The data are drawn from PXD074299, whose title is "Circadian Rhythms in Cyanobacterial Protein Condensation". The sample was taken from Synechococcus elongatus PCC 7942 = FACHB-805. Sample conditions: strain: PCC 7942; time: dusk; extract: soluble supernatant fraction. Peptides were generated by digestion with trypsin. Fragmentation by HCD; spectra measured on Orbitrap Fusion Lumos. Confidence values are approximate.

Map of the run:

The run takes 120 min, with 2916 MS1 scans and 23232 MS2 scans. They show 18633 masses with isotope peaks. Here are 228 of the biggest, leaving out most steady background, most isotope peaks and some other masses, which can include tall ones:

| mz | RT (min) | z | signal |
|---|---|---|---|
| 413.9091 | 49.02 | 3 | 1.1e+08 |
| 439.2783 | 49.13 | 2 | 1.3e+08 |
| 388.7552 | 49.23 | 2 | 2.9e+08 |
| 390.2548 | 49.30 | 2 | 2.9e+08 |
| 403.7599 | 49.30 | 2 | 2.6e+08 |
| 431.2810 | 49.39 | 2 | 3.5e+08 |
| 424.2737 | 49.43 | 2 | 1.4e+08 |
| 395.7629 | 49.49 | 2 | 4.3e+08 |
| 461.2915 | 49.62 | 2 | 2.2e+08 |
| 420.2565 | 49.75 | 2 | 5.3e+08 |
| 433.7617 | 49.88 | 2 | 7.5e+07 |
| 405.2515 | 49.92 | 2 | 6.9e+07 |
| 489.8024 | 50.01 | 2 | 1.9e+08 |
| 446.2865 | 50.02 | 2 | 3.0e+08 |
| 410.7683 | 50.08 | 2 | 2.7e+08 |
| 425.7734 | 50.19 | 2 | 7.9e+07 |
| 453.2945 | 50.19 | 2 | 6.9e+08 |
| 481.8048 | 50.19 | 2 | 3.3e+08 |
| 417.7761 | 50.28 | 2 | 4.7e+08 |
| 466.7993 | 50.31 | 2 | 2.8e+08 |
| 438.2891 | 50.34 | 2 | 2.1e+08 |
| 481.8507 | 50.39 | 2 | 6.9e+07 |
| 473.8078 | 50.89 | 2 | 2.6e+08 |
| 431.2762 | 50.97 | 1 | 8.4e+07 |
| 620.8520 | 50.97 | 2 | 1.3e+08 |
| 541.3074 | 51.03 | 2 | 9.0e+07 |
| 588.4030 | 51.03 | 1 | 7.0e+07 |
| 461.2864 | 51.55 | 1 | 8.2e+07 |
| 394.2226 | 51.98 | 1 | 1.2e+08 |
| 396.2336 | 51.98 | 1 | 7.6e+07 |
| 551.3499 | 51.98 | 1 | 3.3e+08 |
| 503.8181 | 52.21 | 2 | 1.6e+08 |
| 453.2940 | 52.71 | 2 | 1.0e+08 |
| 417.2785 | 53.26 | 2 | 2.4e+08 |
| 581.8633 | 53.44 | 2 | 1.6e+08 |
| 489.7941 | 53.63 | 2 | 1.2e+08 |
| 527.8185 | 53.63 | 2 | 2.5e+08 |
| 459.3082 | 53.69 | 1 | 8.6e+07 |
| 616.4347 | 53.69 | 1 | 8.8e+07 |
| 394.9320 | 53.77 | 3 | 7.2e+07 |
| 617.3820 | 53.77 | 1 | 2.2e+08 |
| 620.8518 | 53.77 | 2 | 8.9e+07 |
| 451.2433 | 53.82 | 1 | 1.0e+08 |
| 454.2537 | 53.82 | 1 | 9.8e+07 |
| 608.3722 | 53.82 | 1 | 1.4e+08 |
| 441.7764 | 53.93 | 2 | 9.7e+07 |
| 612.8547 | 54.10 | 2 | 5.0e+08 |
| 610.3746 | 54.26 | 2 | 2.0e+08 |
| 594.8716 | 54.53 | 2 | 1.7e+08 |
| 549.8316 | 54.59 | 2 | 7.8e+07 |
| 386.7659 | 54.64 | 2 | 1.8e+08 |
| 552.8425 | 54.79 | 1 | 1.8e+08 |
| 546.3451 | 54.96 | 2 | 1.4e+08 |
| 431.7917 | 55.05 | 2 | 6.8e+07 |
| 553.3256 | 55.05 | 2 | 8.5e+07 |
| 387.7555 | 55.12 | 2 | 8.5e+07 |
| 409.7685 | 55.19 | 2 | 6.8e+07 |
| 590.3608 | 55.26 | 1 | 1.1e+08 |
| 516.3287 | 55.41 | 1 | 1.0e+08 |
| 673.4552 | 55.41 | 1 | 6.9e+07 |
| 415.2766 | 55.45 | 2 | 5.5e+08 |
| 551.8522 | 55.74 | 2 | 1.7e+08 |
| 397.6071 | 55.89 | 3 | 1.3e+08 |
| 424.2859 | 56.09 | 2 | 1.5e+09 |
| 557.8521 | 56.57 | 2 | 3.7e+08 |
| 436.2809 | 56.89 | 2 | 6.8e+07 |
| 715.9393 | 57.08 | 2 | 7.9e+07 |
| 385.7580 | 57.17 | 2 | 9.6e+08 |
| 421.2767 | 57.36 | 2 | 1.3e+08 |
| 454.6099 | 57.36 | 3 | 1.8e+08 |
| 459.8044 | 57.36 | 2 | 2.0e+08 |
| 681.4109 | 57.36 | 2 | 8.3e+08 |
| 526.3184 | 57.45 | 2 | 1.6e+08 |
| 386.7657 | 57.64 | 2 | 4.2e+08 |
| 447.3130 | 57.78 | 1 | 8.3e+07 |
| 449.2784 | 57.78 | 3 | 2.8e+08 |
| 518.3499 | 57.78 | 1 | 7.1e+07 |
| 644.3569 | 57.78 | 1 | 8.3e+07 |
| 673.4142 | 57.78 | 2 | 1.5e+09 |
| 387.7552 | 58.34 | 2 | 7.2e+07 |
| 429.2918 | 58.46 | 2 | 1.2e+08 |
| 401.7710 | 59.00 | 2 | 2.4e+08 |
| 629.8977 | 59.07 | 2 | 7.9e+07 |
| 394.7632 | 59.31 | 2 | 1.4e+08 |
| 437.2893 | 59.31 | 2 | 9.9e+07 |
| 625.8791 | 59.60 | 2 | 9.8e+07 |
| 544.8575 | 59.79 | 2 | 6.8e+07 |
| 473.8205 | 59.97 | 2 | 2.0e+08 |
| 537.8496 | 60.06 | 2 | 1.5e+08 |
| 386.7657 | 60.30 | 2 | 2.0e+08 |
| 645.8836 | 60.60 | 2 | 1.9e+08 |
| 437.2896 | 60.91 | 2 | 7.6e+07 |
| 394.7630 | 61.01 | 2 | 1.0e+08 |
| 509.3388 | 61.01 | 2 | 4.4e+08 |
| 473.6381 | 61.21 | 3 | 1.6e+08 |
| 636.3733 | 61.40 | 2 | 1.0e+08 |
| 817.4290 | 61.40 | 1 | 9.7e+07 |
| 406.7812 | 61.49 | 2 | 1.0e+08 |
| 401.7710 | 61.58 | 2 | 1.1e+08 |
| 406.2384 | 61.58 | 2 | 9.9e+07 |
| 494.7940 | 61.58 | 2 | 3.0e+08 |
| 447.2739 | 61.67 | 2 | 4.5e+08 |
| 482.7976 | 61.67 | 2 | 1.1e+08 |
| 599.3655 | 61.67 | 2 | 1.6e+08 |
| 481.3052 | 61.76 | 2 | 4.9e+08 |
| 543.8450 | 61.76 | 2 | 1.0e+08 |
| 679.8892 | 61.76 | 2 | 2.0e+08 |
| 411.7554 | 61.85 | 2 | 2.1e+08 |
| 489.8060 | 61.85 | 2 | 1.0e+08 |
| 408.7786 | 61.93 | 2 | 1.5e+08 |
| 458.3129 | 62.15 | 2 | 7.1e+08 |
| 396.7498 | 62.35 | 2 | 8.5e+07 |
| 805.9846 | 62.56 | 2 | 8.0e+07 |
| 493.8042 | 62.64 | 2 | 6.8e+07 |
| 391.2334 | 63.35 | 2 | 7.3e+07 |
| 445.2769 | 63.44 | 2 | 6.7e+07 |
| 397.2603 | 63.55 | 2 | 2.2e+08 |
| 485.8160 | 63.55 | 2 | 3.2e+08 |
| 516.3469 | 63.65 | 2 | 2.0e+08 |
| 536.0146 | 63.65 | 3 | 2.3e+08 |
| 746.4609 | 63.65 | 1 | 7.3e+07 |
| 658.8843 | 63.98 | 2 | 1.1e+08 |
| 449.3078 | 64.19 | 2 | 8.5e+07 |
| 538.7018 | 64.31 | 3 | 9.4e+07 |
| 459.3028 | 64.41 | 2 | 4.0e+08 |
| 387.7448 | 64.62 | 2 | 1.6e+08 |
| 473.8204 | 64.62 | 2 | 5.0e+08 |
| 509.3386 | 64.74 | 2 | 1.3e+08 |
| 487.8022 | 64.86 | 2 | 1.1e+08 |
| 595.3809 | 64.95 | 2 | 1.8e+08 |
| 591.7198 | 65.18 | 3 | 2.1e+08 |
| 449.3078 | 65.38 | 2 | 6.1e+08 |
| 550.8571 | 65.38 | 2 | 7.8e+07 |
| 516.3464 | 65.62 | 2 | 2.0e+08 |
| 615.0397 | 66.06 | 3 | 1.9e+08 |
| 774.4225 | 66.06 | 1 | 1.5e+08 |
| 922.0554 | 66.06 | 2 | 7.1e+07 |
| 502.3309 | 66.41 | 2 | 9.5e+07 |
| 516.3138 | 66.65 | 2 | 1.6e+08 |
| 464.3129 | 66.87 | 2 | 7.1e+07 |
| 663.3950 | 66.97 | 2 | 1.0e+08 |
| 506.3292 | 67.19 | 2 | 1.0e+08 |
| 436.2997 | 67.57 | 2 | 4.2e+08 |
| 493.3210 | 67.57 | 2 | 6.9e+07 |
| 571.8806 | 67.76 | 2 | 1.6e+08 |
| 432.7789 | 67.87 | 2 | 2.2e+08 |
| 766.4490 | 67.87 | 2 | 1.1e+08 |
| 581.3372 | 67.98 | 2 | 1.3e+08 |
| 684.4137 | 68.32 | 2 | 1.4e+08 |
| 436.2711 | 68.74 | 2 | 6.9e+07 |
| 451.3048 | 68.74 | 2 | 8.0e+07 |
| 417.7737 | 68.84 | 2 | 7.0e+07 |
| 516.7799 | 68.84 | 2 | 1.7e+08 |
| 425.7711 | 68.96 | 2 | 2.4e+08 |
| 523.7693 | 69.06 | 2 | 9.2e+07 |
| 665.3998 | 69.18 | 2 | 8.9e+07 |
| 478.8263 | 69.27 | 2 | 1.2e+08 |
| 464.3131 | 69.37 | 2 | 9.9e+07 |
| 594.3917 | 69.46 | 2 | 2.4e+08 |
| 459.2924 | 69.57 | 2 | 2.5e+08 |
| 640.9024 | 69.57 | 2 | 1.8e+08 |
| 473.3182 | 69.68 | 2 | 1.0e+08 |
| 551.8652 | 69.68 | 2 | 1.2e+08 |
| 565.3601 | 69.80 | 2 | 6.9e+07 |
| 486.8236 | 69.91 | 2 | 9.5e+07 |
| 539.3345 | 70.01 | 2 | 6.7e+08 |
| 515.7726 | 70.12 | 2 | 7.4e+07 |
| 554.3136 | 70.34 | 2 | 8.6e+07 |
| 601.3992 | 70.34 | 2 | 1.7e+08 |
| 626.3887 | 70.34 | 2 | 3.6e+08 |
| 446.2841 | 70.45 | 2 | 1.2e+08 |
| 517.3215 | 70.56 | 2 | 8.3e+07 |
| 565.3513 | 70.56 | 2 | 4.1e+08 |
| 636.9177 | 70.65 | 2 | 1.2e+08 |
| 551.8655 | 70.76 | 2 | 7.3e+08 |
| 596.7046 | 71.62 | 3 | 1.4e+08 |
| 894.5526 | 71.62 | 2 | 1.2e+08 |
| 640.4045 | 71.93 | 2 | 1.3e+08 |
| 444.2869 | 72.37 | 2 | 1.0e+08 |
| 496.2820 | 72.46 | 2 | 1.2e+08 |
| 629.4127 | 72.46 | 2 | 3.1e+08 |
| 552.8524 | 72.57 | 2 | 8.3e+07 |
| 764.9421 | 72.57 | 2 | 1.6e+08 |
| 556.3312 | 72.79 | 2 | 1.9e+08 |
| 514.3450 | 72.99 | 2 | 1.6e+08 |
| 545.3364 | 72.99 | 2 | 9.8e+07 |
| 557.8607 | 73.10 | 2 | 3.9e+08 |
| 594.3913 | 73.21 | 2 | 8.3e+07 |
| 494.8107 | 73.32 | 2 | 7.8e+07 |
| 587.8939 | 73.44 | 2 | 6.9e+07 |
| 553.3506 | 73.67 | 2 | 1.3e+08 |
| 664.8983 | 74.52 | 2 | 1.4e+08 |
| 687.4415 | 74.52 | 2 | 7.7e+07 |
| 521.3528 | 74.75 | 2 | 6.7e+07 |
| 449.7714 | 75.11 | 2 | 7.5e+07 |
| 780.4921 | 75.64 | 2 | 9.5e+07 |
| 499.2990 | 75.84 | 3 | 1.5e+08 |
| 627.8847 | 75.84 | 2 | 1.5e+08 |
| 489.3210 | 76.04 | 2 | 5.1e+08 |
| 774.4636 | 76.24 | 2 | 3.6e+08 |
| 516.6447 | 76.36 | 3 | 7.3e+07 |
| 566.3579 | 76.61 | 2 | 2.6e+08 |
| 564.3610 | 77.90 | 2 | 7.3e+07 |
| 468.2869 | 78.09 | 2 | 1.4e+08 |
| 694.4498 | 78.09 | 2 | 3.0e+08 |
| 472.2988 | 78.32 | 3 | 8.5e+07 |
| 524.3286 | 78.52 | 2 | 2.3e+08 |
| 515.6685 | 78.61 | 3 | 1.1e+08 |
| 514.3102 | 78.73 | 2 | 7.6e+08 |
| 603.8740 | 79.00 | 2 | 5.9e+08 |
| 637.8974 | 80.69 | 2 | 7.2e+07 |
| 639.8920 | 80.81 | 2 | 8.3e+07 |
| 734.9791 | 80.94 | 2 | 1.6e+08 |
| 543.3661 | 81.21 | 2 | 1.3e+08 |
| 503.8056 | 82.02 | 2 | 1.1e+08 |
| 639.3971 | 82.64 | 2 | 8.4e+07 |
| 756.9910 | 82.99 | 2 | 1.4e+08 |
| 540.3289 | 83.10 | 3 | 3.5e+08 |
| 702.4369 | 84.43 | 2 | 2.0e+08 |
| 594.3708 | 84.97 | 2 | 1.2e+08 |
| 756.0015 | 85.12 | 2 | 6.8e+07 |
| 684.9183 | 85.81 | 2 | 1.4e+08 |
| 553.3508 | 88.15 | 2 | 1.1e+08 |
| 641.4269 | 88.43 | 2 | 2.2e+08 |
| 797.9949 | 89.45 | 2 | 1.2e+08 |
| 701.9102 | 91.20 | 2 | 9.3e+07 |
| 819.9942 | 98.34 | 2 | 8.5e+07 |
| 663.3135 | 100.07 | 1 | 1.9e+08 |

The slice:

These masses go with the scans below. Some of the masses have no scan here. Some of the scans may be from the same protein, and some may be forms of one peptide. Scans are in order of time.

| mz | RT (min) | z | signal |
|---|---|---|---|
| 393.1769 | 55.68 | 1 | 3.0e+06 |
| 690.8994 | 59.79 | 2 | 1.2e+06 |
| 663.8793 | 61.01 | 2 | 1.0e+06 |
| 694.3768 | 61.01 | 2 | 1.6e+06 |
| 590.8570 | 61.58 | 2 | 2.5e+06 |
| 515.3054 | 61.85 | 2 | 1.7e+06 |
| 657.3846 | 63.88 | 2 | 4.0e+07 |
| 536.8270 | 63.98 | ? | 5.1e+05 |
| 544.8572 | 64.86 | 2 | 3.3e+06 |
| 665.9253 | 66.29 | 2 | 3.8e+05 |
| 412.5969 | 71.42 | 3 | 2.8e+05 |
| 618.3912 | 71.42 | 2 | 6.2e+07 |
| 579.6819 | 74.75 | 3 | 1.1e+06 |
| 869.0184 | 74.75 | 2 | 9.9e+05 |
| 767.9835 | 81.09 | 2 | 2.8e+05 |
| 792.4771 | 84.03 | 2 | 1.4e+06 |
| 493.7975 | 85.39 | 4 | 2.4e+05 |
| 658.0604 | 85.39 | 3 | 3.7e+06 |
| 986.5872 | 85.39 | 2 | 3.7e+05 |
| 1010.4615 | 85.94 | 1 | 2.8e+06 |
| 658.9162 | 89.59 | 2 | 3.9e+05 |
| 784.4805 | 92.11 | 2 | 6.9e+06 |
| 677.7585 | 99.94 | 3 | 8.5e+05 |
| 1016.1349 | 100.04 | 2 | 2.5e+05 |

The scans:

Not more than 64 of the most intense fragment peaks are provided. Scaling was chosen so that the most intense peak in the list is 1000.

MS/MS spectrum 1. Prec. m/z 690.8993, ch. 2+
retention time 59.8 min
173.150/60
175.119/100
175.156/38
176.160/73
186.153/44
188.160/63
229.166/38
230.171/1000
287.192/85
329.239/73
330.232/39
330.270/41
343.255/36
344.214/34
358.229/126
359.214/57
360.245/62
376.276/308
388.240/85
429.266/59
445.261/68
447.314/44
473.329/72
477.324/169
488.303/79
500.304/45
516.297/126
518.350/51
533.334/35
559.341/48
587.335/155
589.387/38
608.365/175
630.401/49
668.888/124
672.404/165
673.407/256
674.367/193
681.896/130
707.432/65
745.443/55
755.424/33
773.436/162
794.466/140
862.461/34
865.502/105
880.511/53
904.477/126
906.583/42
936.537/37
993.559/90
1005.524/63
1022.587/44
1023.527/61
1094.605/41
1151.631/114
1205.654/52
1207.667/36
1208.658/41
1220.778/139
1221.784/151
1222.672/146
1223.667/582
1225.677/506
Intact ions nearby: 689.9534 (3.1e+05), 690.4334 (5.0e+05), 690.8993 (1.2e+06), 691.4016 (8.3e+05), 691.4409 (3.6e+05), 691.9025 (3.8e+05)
First choice: (tmt)-GTGAASVMTK(tmt) (0.99)
From: Glycosyl hydrolase-like 10 domain-containing protein (Synpcc7942_2357, Q31KN2)
Peak annotations:
376.276,y1
477.324,y2
608.365,y3
707.432,y4
794.466,y5
865.502,y6
936.537,y7
993.559,y8
1094.605,y9
287.192,b1
388.240,b2
445.261,b3
516.297,b4
587.335,b5
674.367,b6
773.436,b7
904.477,b8
1005.524,b9
755.424,b7-H2O
360.245,a2
488.303,a4
559.341,a5
745.443,a7
681.896,precursor-H2O^2
230.171,whole tag

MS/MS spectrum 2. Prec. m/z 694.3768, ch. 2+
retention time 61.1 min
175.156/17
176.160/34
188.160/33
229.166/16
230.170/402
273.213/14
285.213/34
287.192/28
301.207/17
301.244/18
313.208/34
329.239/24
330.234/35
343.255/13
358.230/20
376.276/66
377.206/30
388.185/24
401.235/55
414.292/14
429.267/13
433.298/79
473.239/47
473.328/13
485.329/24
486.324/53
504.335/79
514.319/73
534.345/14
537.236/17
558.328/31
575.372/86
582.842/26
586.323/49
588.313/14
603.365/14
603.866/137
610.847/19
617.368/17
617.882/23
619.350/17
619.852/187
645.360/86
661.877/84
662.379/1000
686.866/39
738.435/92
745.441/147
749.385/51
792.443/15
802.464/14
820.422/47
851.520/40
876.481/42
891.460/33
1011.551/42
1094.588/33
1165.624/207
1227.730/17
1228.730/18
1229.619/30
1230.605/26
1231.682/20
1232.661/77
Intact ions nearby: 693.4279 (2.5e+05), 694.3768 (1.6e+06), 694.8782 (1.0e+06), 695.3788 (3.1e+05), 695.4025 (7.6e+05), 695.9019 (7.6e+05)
First choice: (tmt)-M(ox)C(cam)LYAAGK(tmt) (0.90)
From: Probable glycosyltransferase (SEE0026, Q8KPR8)
Peak annotations:
376.276,y1
433.298,y2
504.335,y3
575.372,y4
738.435,y5
851.520,y6
1011.551,y7
377.206,b1
537.236,b2
486.324,y3-H2O
473.239,b2-CH4SO
586.323,b3-CH4SO
749.385,b4-CH4SO
820.422,b5-CH4SO
891.460,b6-CH4SO
662.379,precursor-CH4SO^2
230.170,whole tag

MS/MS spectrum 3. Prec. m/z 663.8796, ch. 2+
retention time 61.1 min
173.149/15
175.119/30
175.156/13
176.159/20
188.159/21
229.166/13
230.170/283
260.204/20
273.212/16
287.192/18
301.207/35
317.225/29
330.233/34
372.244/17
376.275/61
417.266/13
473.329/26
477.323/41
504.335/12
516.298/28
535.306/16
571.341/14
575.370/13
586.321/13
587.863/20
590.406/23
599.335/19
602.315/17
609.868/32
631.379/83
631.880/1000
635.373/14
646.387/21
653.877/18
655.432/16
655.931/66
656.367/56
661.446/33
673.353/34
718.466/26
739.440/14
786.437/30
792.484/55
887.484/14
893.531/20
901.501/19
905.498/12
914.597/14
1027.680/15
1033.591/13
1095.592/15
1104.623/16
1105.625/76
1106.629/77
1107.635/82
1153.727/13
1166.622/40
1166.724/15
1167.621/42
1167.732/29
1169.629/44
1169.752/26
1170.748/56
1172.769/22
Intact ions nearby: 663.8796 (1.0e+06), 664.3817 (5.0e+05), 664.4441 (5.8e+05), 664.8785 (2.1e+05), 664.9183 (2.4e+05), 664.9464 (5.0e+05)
First choice: (tmt)-GM(ox)TMAITK(tmt) (0.90)
From: Threonine synthase (Synpcc7942_2612, Q31JX7)
Peak annotations:
376.275,y1
477.323,y2
590.406,y3
661.446,y4
792.484,y5
893.531,y6
287.192,b1
602.315,b4-CH4SO
673.353,b5-CH4SO
786.437,b6-CH4SO
887.484,b7-CH4SO
631.880,precursor-CH4SO^2
230.170,whole tag

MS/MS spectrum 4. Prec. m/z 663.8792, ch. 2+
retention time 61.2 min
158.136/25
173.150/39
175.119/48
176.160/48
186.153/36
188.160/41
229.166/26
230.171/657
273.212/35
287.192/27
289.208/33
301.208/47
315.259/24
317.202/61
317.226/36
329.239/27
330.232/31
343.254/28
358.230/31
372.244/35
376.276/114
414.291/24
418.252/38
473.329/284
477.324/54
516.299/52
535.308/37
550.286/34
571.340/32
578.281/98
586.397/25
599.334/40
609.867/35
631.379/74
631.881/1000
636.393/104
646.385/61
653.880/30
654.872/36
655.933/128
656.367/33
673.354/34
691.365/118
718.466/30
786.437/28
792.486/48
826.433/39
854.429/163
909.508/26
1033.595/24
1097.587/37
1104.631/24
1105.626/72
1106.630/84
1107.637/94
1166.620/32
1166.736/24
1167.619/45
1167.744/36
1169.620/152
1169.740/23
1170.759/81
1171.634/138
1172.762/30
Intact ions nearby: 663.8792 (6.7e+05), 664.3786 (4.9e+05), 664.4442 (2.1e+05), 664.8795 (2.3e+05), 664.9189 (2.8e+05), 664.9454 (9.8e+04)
The same precursor as scan 3 and at about the same time. Recurring here: that scan's b1, y1, y2 and y5.
First choice: (tmt)-GM(ox)TMAITK(tmt) (0.55); or (tmt)-GMTM(ox)AITK(tmt) (0.20)
The site of the modification is ambiguous.
From: Threonine synthase (Synpcc7942_2612, Q31JX7), if the peptide is right
Peak annotations for the first candidate:
376.276,y1
477.324,y2
792.486,y5
287.192,b1
673.354,b5-CH4SO
786.437,b6-CH4SO
631.881,precursor-CH4SO^2
654.872,precursor-H2O^2
230.171,whole tag

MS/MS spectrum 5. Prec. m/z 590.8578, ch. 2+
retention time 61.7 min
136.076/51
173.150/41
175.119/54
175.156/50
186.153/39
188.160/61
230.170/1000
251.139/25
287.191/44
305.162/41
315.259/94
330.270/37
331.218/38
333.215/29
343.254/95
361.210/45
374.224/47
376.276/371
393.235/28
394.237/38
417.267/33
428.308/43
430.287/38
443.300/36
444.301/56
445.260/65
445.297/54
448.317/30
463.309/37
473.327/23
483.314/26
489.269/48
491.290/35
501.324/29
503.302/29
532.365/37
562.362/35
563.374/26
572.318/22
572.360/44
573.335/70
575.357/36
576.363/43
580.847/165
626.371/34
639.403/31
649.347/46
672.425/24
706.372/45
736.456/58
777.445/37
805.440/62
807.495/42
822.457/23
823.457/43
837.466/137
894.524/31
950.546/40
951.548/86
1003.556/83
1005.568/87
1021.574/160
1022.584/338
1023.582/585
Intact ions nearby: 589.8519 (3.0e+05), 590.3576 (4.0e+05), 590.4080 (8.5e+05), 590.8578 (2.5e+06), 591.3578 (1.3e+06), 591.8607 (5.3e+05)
First choice: (tmt)-GSAFGGVK(tmt) (0.99)
From: S-(hydroxymethyl)glutathione dehydrogenase (Synpcc7942_0459, Q31R28)
Peak annotations:
376.276,y1
532.365,y3
736.456,y5
807.495,y6
894.524,y7
287.191,b1
374.224,b2
445.260,b3
649.347,b5
706.372,b6
805.440,b7
572.360,y4-NH3
417.267,a3
777.445,a7
230.170,whole tag

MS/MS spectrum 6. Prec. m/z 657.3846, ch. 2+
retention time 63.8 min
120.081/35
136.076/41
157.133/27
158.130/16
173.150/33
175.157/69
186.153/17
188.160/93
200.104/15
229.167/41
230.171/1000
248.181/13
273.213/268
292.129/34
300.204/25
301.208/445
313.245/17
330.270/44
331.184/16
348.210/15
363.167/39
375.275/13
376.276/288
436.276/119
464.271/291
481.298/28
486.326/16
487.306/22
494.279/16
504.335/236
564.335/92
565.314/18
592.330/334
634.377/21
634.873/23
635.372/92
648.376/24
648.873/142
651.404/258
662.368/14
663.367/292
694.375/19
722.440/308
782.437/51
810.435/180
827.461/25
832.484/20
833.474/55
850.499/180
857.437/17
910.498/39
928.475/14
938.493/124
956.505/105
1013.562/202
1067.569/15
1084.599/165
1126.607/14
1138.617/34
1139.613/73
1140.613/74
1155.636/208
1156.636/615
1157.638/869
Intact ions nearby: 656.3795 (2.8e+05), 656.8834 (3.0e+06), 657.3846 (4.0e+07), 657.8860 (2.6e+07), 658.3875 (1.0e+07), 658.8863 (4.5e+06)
First choice: (tmt)-AYQAFQK(tmt) (0.99)
From: Large ribosomal subunit protein uL10 (rplJ, Q31QK5)
Peak annotations:
376.276,y1
504.335,y2
651.404,y3
722.440,y4
850.499,y5
1013.562,y6
301.208,b1
464.271,b2
592.330,b3
663.367,b4
810.435,b5
938.493,b6
486.326,y2-H2O
487.306,y2-NH3
634.377,y3-NH3
833.474,y5-NH3
273.213,a1
436.276,a2
564.335,a3
635.372,a4
782.437,a5
910.498,a6
648.376,precursor-H2O^2
648.873,precursor-NH3^2
200.104,int QA
292.129,int YQ
363.167,int YQA
120.081,imm F
136.076,imm Y
230.171,whole tag

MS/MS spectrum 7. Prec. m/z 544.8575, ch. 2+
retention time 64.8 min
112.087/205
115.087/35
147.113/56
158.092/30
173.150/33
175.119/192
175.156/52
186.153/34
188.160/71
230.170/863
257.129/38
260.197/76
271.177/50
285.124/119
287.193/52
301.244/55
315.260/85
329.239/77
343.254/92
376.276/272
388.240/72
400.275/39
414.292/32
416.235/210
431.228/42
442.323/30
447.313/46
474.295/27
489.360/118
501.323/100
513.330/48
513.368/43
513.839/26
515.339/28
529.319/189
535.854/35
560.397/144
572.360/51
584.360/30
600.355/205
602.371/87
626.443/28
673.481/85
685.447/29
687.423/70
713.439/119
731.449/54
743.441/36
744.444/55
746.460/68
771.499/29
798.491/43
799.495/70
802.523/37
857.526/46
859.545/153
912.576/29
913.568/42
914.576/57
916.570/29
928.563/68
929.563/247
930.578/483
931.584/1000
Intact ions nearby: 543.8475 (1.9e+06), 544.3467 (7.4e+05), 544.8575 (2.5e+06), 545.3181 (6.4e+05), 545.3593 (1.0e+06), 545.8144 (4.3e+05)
First choice: unidentified

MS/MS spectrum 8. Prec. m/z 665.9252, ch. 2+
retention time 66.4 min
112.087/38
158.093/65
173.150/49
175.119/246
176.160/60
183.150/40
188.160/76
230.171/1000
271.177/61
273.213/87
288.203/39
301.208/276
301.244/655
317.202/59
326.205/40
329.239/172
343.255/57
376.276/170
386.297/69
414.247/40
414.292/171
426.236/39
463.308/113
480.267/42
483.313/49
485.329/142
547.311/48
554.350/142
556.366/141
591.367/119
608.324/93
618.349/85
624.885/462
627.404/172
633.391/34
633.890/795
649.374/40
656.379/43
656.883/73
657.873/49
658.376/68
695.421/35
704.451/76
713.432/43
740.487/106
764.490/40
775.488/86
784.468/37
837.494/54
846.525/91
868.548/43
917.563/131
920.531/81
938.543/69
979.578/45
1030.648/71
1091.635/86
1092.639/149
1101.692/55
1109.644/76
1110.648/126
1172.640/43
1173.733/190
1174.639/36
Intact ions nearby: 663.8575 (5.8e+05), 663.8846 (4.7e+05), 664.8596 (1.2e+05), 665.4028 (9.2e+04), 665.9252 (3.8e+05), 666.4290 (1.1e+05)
First choice: (tmt)-AIAAAIQSK(tmt) (0.99)
From: NAD-dependent epimerase/dehydratase domain-containing protein (Synpcc7942_1160, Q31P29)
Peak annotations:
376.276,y1
463.308,y2
591.367,y3
704.451,y4
775.488,y5
846.525,y6
917.563,y7
1030.648,y8
301.208,b1
414.292,b2
485.329,b3
556.366,b4
627.404,b5
740.487,b6
868.548,b7
938.543,b8-NH3
273.213,a1
386.297,a2
230.171,whole tag

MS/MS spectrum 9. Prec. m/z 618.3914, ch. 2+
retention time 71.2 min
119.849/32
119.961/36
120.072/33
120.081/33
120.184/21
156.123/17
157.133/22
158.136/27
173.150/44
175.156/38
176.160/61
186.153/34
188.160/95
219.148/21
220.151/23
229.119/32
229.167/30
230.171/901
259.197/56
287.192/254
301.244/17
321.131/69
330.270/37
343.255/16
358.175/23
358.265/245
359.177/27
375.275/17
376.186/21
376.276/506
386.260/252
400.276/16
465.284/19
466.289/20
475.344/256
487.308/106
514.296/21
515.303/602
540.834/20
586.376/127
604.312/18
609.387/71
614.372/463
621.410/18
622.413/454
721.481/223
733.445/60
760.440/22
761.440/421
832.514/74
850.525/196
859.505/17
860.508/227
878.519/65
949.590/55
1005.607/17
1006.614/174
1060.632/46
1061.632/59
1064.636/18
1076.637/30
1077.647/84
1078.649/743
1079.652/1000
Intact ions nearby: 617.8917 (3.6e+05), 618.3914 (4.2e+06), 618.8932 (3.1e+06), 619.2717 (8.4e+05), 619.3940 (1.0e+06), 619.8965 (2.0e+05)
First choice: (tmt)-GVEVFVK(tmt) (0.99)
From: Threonine synthase (Synpcc7942_2612, Q31JX7)
Peak annotations:
376.276,y1
475.344,y2
622.413,y3
721.481,y4
850.525,y5
949.590,y6
287.192,b1
386.260,b2
515.303,b3
614.372,b4
761.440,b5
860.508,b6
832.514,y5-H2O
259.197,a1
358.265,a2
487.308,a3
586.376,a4
733.445,a5
609.387,precursor-H2O^2
229.119,int VE
358.175,int EVF-H2O
376.186,int EVF
120.081,imm F
230.171,whole tag

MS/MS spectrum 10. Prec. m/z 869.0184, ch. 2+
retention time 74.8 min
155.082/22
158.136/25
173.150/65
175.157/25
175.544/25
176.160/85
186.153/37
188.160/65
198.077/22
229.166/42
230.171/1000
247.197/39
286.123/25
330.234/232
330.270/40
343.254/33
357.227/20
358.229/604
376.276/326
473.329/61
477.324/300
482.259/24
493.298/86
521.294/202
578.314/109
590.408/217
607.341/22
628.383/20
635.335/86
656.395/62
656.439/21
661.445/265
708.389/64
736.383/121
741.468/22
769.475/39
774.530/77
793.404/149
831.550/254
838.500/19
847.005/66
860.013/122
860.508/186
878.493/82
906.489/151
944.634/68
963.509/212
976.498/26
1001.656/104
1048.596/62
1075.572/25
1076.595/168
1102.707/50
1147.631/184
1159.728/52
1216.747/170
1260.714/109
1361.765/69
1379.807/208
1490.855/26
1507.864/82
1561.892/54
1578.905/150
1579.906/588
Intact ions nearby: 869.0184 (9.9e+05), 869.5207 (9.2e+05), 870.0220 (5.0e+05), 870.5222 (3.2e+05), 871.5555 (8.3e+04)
First choice: (tmt)-QYGGTGLGLALTK(tmt) (0.99)
From: Circadian input-output histidine kinase CikA (cikA, Q9KHI5)
Peak annotations:
376.276,y1
477.324,y2
590.408,y3
661.445,y4
774.530,y5
831.550,y6
944.634,y7
1001.656,y8
1102.707,y9
1159.728,y10
1216.747,y11
1379.807,y12
358.229,b1
521.294,b2
578.314,b3
635.335,b4
736.383,b5
793.404,b6
906.489,b7
963.509,b8
1076.595,b9
1147.631,b10
1260.714,b11
1361.765,b12
330.234,a1
493.298,a2
607.341,a4
708.389,a5
878.493,a7
1048.596,a9
860.013,precursor-H2O^2
860.508,precursor-NH3^2
230.171,whole tag

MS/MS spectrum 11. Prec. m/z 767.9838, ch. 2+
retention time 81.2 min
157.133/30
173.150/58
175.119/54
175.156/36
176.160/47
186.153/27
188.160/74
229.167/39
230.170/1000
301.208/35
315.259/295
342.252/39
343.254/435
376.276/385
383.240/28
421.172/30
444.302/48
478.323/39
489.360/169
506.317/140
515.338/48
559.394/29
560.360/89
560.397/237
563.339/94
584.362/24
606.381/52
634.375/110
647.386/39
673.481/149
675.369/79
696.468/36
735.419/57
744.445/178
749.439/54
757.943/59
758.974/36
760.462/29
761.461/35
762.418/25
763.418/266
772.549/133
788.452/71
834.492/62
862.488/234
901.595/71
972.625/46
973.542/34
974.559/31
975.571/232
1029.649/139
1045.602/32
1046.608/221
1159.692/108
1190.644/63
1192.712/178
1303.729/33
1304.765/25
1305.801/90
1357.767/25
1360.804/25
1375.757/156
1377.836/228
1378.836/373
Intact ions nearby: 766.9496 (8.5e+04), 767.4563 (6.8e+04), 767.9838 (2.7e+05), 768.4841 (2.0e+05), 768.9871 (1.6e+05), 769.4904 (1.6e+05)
First choice: (tmt)-LYGAEVLAIK(tmt) (0.99)
From: Threonine synthase (Synpcc7942_2612, Q31JX7)
Peak annotations:
376.276,y1
489.360,y2
560.397,y3
673.481,y4
772.549,y5
901.595,y6
972.625,y7
1029.649,y8
1192.712,y9
343.254,b1
506.317,b2
563.339,b3
634.375,b4
763.418,b5
862.488,b6
975.571,b7
1046.608,b8
1159.692,b9
315.259,a1
478.323,a2
606.381,a4
735.419,a5
834.492,a6
758.974,precursor-H2O^2
421.172,int YGAE
230.170,whole tag

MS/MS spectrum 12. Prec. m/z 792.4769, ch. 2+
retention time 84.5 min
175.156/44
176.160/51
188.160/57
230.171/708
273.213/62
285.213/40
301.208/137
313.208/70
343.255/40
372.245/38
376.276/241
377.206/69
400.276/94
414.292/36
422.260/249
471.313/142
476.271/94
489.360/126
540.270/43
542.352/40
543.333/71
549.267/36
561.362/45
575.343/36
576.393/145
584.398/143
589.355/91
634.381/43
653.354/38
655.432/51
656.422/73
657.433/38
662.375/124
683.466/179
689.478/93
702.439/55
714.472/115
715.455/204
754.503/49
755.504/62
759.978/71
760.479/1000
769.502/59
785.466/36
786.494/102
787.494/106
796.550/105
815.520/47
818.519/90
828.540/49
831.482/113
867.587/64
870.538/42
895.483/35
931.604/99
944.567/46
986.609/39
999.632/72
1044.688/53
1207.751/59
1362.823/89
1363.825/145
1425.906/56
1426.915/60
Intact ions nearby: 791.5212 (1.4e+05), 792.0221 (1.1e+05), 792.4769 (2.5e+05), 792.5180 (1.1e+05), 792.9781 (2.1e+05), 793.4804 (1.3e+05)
First choice: (tmt)-M(ox)YILEISLK(tmt) (0.99)
From: UPF0367 protein Synpcc7942_1638 (Synpcc7942_1638, Q31MQ1) (or a close relative)
Peak annotations:
376.276,y1
489.360,y2
576.393,y3
689.478,y4
818.519,y5
931.604,y6
1044.688,y7
1207.751,y8
377.206,b1
540.270,b2
653.354,b3
895.483,b5
476.271,b2-CH4SO
589.355,b3-CH4SO
702.439,b4-CH4SO
831.482,b5-CH4SO
944.567,b6-CH4SO
760.479,precursor-CH4SO^2
230.171,whole tag

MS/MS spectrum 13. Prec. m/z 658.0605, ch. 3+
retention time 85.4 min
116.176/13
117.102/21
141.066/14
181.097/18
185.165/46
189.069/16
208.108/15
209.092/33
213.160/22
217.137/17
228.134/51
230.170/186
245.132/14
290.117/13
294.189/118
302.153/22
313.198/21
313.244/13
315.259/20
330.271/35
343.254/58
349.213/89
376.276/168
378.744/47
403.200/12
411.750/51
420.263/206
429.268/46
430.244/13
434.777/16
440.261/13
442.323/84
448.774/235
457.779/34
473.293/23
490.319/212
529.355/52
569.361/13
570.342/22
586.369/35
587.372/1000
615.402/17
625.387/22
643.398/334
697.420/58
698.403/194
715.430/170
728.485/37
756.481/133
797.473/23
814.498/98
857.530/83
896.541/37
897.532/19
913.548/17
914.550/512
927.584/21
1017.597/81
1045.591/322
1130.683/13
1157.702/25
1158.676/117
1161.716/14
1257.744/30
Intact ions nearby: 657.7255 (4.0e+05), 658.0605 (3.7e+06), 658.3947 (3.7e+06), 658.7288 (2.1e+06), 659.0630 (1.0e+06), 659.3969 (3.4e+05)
First choice: (tmt)-LVSNLTGMLVQPNK(tmt) (0.99)
From: 2-isopropylmalate synthase (leuA, Q31NC9)
Peak annotations:
376.276,y1
490.319,y2
587.372,y3
294.189,y3^2
715.430,y4
814.498,y5
927.584,y6
343.254,b1
442.323,b2
529.355,b3
643.398,b4
756.481,b5
857.530,b6
914.550,b7
1045.591,b8
1158.676,b9
1257.744,b10
473.293,y2-NH3
569.361,y3-H2O
570.342,y3-NH3
697.420,y4-H2O
698.403,y4-NH3
797.473,y5-NH3
625.387,b4-H2O
896.541,b7-H2O
897.532,b7-NH3
315.259,a1
615.402,a4
728.485,a5
1017.597,a8
1130.683,a9
185.165,int LV-CO
189.069,int GM
213.160,int LV
217.137,int ML-CO
228.134,int NL
245.132,int ML
290.117,int TGM
302.153,int GML
403.200,int LTGM
230.170,whole tag

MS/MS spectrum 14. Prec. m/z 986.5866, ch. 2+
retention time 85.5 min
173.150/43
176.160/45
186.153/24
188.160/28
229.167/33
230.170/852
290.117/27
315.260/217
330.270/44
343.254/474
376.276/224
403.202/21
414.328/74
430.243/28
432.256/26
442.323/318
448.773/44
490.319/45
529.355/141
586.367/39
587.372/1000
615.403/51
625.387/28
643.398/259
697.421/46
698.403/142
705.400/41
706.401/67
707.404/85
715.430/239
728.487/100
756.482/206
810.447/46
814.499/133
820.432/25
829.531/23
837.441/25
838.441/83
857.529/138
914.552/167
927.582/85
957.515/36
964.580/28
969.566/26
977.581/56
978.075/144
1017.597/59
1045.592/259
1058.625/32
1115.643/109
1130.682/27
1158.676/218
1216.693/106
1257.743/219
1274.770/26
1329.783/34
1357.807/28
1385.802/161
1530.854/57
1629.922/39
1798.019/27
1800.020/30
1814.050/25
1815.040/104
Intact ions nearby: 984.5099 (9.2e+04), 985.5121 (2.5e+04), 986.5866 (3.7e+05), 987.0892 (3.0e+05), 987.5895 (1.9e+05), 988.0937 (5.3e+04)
Same neutral mass as scan 13, in a different charge state and at about the same time. The peaks in common include scan 13's b9, b10, y1, y2, y3, y4, y5 and y6.
First choice: (tmt)-LVSNLTGMLVQPNK(tmt) (0.99)
From: 2-isopropylmalate synthase (leuA, Q31NC9)
Peak annotations:
376.276,y1
490.319,y2
587.372,y3
715.430,y4
814.499,y5
927.582,y6
1058.625,y7
1115.643,y8
1216.693,y9
1329.783,y10
1530.854,y12
1629.922,y13
343.254,b1
442.323,b2
529.355,b3
643.398,b4
756.482,b5
857.529,b6
914.552,b7
1045.592,b8
1158.676,b9
1257.743,b10
1385.802,b11
697.421,y4-H2O
698.403,y4-NH3
625.387,b4-H2O
315.260,a1
414.328,a2
615.403,a4
728.487,a5
829.531,a6
1017.597,a8
1130.682,a9
1357.807,a11
977.581,precursor-H2O^2
978.075,precursor-NH3^2
290.117,int TGM
403.202,int LTGM
230.170,whole tag

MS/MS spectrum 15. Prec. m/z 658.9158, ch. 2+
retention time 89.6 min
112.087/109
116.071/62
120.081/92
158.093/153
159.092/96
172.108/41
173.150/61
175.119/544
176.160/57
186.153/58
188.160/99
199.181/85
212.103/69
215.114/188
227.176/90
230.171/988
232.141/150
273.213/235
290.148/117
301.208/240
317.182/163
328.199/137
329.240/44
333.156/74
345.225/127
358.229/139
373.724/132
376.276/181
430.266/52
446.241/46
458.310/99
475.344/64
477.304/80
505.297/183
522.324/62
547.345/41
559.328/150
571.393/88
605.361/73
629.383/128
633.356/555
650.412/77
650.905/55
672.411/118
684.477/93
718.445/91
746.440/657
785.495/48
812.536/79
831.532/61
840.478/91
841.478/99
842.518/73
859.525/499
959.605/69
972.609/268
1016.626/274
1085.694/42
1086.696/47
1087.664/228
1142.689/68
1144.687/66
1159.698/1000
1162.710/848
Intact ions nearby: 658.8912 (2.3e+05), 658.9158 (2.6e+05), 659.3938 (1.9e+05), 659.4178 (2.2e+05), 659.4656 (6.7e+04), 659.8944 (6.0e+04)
First choice: (tmt)-AGFQLLLLGR (0.99)
From: Circadian input-output histidine kinase CikA (cikA, Q9KHI5)
Peak annotations:
175.119,y1
232.141,y2
345.225,y3
458.310,y4
571.393,y5
684.477,y6
812.536,y7
959.605,y8
1016.626,y9
301.208,b1
358.229,b2
505.297,b3
633.356,b4
746.440,b5
859.525,b6
972.609,b7
1085.694,b8
158.093,y1-NH3
215.114,y2-NH3
328.199,y3-NH3
273.213,a1
477.304,a3
605.361,a4
718.445,a5
831.532,a6
199.181,int LL-CO
227.176,int LL
333.156,int GFQ
446.241,int GFQL
112.087,imm R-NH3
120.081,imm F
230.171,whole tag
1086.696,b8 iso1

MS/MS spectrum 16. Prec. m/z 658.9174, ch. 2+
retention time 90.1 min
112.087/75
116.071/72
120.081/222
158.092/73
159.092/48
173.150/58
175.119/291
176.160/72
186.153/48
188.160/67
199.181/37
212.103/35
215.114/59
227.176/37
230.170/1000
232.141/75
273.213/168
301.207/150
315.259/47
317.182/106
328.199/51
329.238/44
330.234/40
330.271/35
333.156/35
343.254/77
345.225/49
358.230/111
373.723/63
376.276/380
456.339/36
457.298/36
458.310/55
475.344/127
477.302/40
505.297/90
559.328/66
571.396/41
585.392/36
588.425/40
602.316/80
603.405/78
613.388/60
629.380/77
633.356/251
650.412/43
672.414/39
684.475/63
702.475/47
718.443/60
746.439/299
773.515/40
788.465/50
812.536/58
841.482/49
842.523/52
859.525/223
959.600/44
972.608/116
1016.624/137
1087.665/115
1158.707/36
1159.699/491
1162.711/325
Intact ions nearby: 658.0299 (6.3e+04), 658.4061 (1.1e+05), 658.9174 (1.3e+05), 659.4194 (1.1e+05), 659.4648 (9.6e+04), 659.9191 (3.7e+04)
Same precursor as scan 15. Shared peaks include that scan's y2, y3, y4, y5, y6, y7, y8 and y9.
First choice: (tmt)-AGFQLLLLGR (0.99)
From: Circadian input-output histidine kinase CikA (cikA, Q9KHI5)
Peak annotations:
175.119,y1
232.141,y2
345.225,y3
458.310,y4
571.396,y5
684.475,y6
812.536,y7
959.600,y8
1016.624,y9
301.207,b1
358.230,b2
505.297,b3
633.356,b4
746.439,b5
859.525,b6
972.608,b7
158.092,y1-NH3
215.114,y2-NH3
328.199,y3-NH3
273.213,a1
330.234,a2
477.302,a3
718.443,a5
199.181,int LL-CO
227.176,int LL
333.156,int GFQ
112.087,imm R-NH3
120.081,imm F
230.170,whole tag

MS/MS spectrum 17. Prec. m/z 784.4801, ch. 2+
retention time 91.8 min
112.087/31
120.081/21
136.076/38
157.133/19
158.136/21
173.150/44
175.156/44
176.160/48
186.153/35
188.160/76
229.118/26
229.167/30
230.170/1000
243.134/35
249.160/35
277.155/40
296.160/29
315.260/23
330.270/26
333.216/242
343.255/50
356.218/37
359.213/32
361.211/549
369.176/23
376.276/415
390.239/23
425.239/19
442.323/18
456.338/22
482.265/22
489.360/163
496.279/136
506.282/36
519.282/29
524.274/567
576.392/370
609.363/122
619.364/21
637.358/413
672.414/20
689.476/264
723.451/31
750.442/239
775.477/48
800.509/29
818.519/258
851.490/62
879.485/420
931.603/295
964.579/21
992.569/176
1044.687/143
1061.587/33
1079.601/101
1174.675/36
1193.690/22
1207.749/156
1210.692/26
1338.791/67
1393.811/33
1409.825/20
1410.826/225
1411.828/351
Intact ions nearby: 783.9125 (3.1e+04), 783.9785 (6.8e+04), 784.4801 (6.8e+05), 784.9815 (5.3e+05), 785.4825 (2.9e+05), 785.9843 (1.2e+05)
Compared with scan 12, the neutral mass is about 15.99 Da lighter. The peaks in common include scan 12's y1, y2, y3, y4, y5, y6, y7 and y8. Moved by the same mass: scan 12's b1 to 361.211, b2 to 524.274, b3 to 637.358, b5 to 879.485.
First choice: (tmt)-MYILEISLK(tmt) (0.99)
From: UPF0367 protein Synpcc7942_1638 (Synpcc7942_1638, Q31MQ1) (or a close relative)
Peak annotations:
376.276,y1
489.360,y2
576.392,y3
689.476,y4
818.519,y5
931.603,y6
1044.687,y7
1207.749,y8
361.211,b1
524.274,b2
637.358,b3
750.442,b4
879.485,b5
992.569,b6
1079.601,b7
800.509,y5-H2O
1061.587,b7-H2O
1174.675,b8-H2O
333.216,a1
496.279,a2
609.363,a3
851.490,a5
964.579,a6
775.477,precursor-H2O^2
243.134,int LE
249.160,int YI-CO
277.155,int YI
356.218,int ILE
390.239,int YIL
519.282,int YILE
136.076,imm Y
230.170,whole tag

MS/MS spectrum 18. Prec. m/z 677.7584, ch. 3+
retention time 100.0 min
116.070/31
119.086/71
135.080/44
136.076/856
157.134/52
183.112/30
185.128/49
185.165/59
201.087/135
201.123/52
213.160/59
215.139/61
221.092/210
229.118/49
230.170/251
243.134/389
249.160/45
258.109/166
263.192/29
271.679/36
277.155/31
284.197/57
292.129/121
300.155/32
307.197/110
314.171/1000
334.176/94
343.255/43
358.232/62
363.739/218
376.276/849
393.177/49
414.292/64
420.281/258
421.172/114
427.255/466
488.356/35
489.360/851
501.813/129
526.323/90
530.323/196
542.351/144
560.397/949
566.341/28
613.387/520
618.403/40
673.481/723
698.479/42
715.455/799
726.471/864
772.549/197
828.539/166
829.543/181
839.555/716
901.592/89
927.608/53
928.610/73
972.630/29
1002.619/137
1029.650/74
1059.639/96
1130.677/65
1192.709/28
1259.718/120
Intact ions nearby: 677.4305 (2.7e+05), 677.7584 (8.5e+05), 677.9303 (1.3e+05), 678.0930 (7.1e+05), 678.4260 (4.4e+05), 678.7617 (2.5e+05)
Compared with scan 11, this peptide measures about 496.30 Da heavier. The peaks in common include scan 11's y2, y3, y4, y5, y6, y7, y8 and y9. Shifted by that mass: that scan's b2 to 1002.619 (b7 here), b3 to 1059.639 (b8 here), b4 to 1130.677 (b9 here), b5 to 1259.718 (b10 here).
First choice: (tmt)-LAQALLYGAEVLAIK(tmt) (0.99)
From: Threonine synthase (Synpcc7942_2612, Q31JX7)
Peak annotations:
376.276,y1
489.360,y2
560.397,y3
673.481,y4
772.549,y5
901.592,y6
972.630,y7
1029.650,y8
1192.709,y9
343.255,b1
414.292,b2
542.351,b3
613.387,b4
726.471,b5
839.555,b6
1002.619,b7
1059.639,b8
1130.677,b9
1259.718,b10
698.479,a5
157.134,int AL-CO
185.128,int AL
185.165,int VL-CO
201.087,int AE
201.123,int EV-CO
213.160,int VL
221.092,int YG
229.118,int EV
249.160,int LY-CO
258.109,int GAE
277.155,int LY
284.197,int VLA
292.129,int YGA
300.155,int AEV
334.176,int LYG
421.172,int YGAE
136.076,imm Y
230.170,whole tag

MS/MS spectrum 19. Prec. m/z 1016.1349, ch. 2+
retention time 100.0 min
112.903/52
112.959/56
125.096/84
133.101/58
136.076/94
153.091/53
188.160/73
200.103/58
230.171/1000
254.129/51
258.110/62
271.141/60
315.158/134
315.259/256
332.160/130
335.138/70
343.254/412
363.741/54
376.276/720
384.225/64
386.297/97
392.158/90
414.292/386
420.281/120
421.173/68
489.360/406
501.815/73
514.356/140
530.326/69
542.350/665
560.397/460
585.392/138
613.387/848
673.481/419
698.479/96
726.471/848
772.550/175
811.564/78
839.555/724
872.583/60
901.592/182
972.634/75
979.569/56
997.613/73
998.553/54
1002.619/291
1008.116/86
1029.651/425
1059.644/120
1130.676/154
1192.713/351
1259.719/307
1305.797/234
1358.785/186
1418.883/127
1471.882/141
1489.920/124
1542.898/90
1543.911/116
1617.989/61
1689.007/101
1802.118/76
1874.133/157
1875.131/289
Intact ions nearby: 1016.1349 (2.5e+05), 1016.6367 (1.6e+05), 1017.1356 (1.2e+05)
Same neutral mass as scan 18, at another charge and at about the same time. Recurring here: scan 18's y2, y3, y4, y5, y6, y7, y8 and y9.
First choice: (tmt)-LAQALLYGAEVLAIK(tmt) (0.99)
From: Threonine synthase (Synpcc7942_2612, Q31JX7)
Peak annotations:
376.276,y1
489.360,y2
560.397,y3
673.481,y4
772.550,y5
901.592,y6
972.634,y7
1029.651,y8
1192.713,y9
1305.797,y10
1418.883,y11
1489.920,y12
1617.989,y13
1689.007,y14
343.254,b1
414.292,b2
542.350,b3
613.387,b4
726.471,b5
839.555,b6
1002.619,b7
1059.644,b8
1130.676,b9
1259.719,b10
1358.785,b11
1471.882,b12
1542.898,b13
315.259,a1
386.297,a2
514.356,a3
585.392,a4
698.479,a5
811.564,a6
200.103,int AQ
258.110,int GAE
271.141,int AQA
384.225,int AQAL
421.173,int YGAE
136.076,imm Y
230.171,whole tag
1543.911,b13 iso1

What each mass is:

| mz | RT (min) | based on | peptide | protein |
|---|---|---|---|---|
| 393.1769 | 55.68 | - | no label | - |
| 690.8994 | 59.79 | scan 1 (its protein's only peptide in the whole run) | (tmt)-GTGAASVMTK(tmt) | Glycosyl hydrolase-like 10 domain-containing protein (Q31KN2) (rests on one peptide) |
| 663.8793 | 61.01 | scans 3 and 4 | (tmt)-GM(ox)TMAITK(tmt) | Threonine synthase (Q31JX7) |
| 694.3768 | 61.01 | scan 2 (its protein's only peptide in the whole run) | (tmt)-M(ox)C(cam)LYAAGK(tmt) | Probable glycosyltransferase (Q8KPR8) (rests on one peptide) |
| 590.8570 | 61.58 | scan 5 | (tmt)-GSAFGGVK(tmt) | S-(hydroxymethyl)glutathione dehydrogenase (Q31R28) |
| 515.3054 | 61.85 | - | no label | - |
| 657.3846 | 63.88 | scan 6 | (tmt)-AYQAFQK(tmt) | rplJ |
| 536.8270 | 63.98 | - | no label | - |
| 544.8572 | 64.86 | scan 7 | no label | - |
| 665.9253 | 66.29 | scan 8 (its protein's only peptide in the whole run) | (tmt)-AIAAAIQSK(tmt) | NAD-dependent epimerase/dehydratase domain-containing protein (Q31P29) (rests on one peptide) |
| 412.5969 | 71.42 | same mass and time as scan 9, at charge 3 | (tmt)-GVEVFVK(tmt) | Threonine synthase (Q31JX7) |
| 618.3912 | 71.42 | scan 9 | (tmt)-GVEVFVK(tmt) | Threonine synthase (Q31JX7) |
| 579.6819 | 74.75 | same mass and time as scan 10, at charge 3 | (tmt)-QYGGTGLGLALTK(tmt) | cikA |
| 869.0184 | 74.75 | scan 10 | (tmt)-QYGGTGLGLALTK(tmt) | cikA |
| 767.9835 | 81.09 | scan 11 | (tmt)-LYGAEVLAIK(tmt) | Threonine synthase (Q31JX7) |
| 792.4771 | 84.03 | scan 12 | (tmt)-M(ox)YILEISLK(tmt) | Synpcc7942_1638 (or a close relative) |
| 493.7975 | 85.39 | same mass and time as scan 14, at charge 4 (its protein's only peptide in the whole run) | (tmt)-LVSNLTGMLVQPNK(tmt) | leuA (rests on one peptide) |
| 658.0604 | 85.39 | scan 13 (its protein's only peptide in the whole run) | (tmt)-LVSNLTGMLVQPNK(tmt) | leuA (rests on one peptide) |
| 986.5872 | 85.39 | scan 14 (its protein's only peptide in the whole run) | (tmt)-LVSNLTGMLVQPNK(tmt) | leuA (rests on one peptide) |
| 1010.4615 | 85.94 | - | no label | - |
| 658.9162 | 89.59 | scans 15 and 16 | (tmt)-AGFQLLLLGR | cikA |
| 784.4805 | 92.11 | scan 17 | (tmt)-MYILEISLK(tmt) | Synpcc7942_1638 (or a close relative) |
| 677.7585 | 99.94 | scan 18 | (tmt)-LAQALLYGAEVLAIK(tmt) | Threonine synthase (Q31JX7) |
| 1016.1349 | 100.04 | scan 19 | (tmt)-LAQALLYGAEVLAIK(tmt) | Threonine synthase (Q31JX7) |

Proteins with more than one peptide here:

- Scans 3, 9, 11, 18 and 19: 4 peptides of Threonine synthase (Synpcc7942_2612, Q31JX7). These scans cover residues 60-66, 80-87 and 133-147 of its 366 residues. Scan 4 may belong here too.
- Scans 10, 15 and 16: 2 peptides of Circadian input-output histidine kinase CikA (cikA, Q9KHI5). These scans cover residues 62-71 and 569-581 of its 754 residues.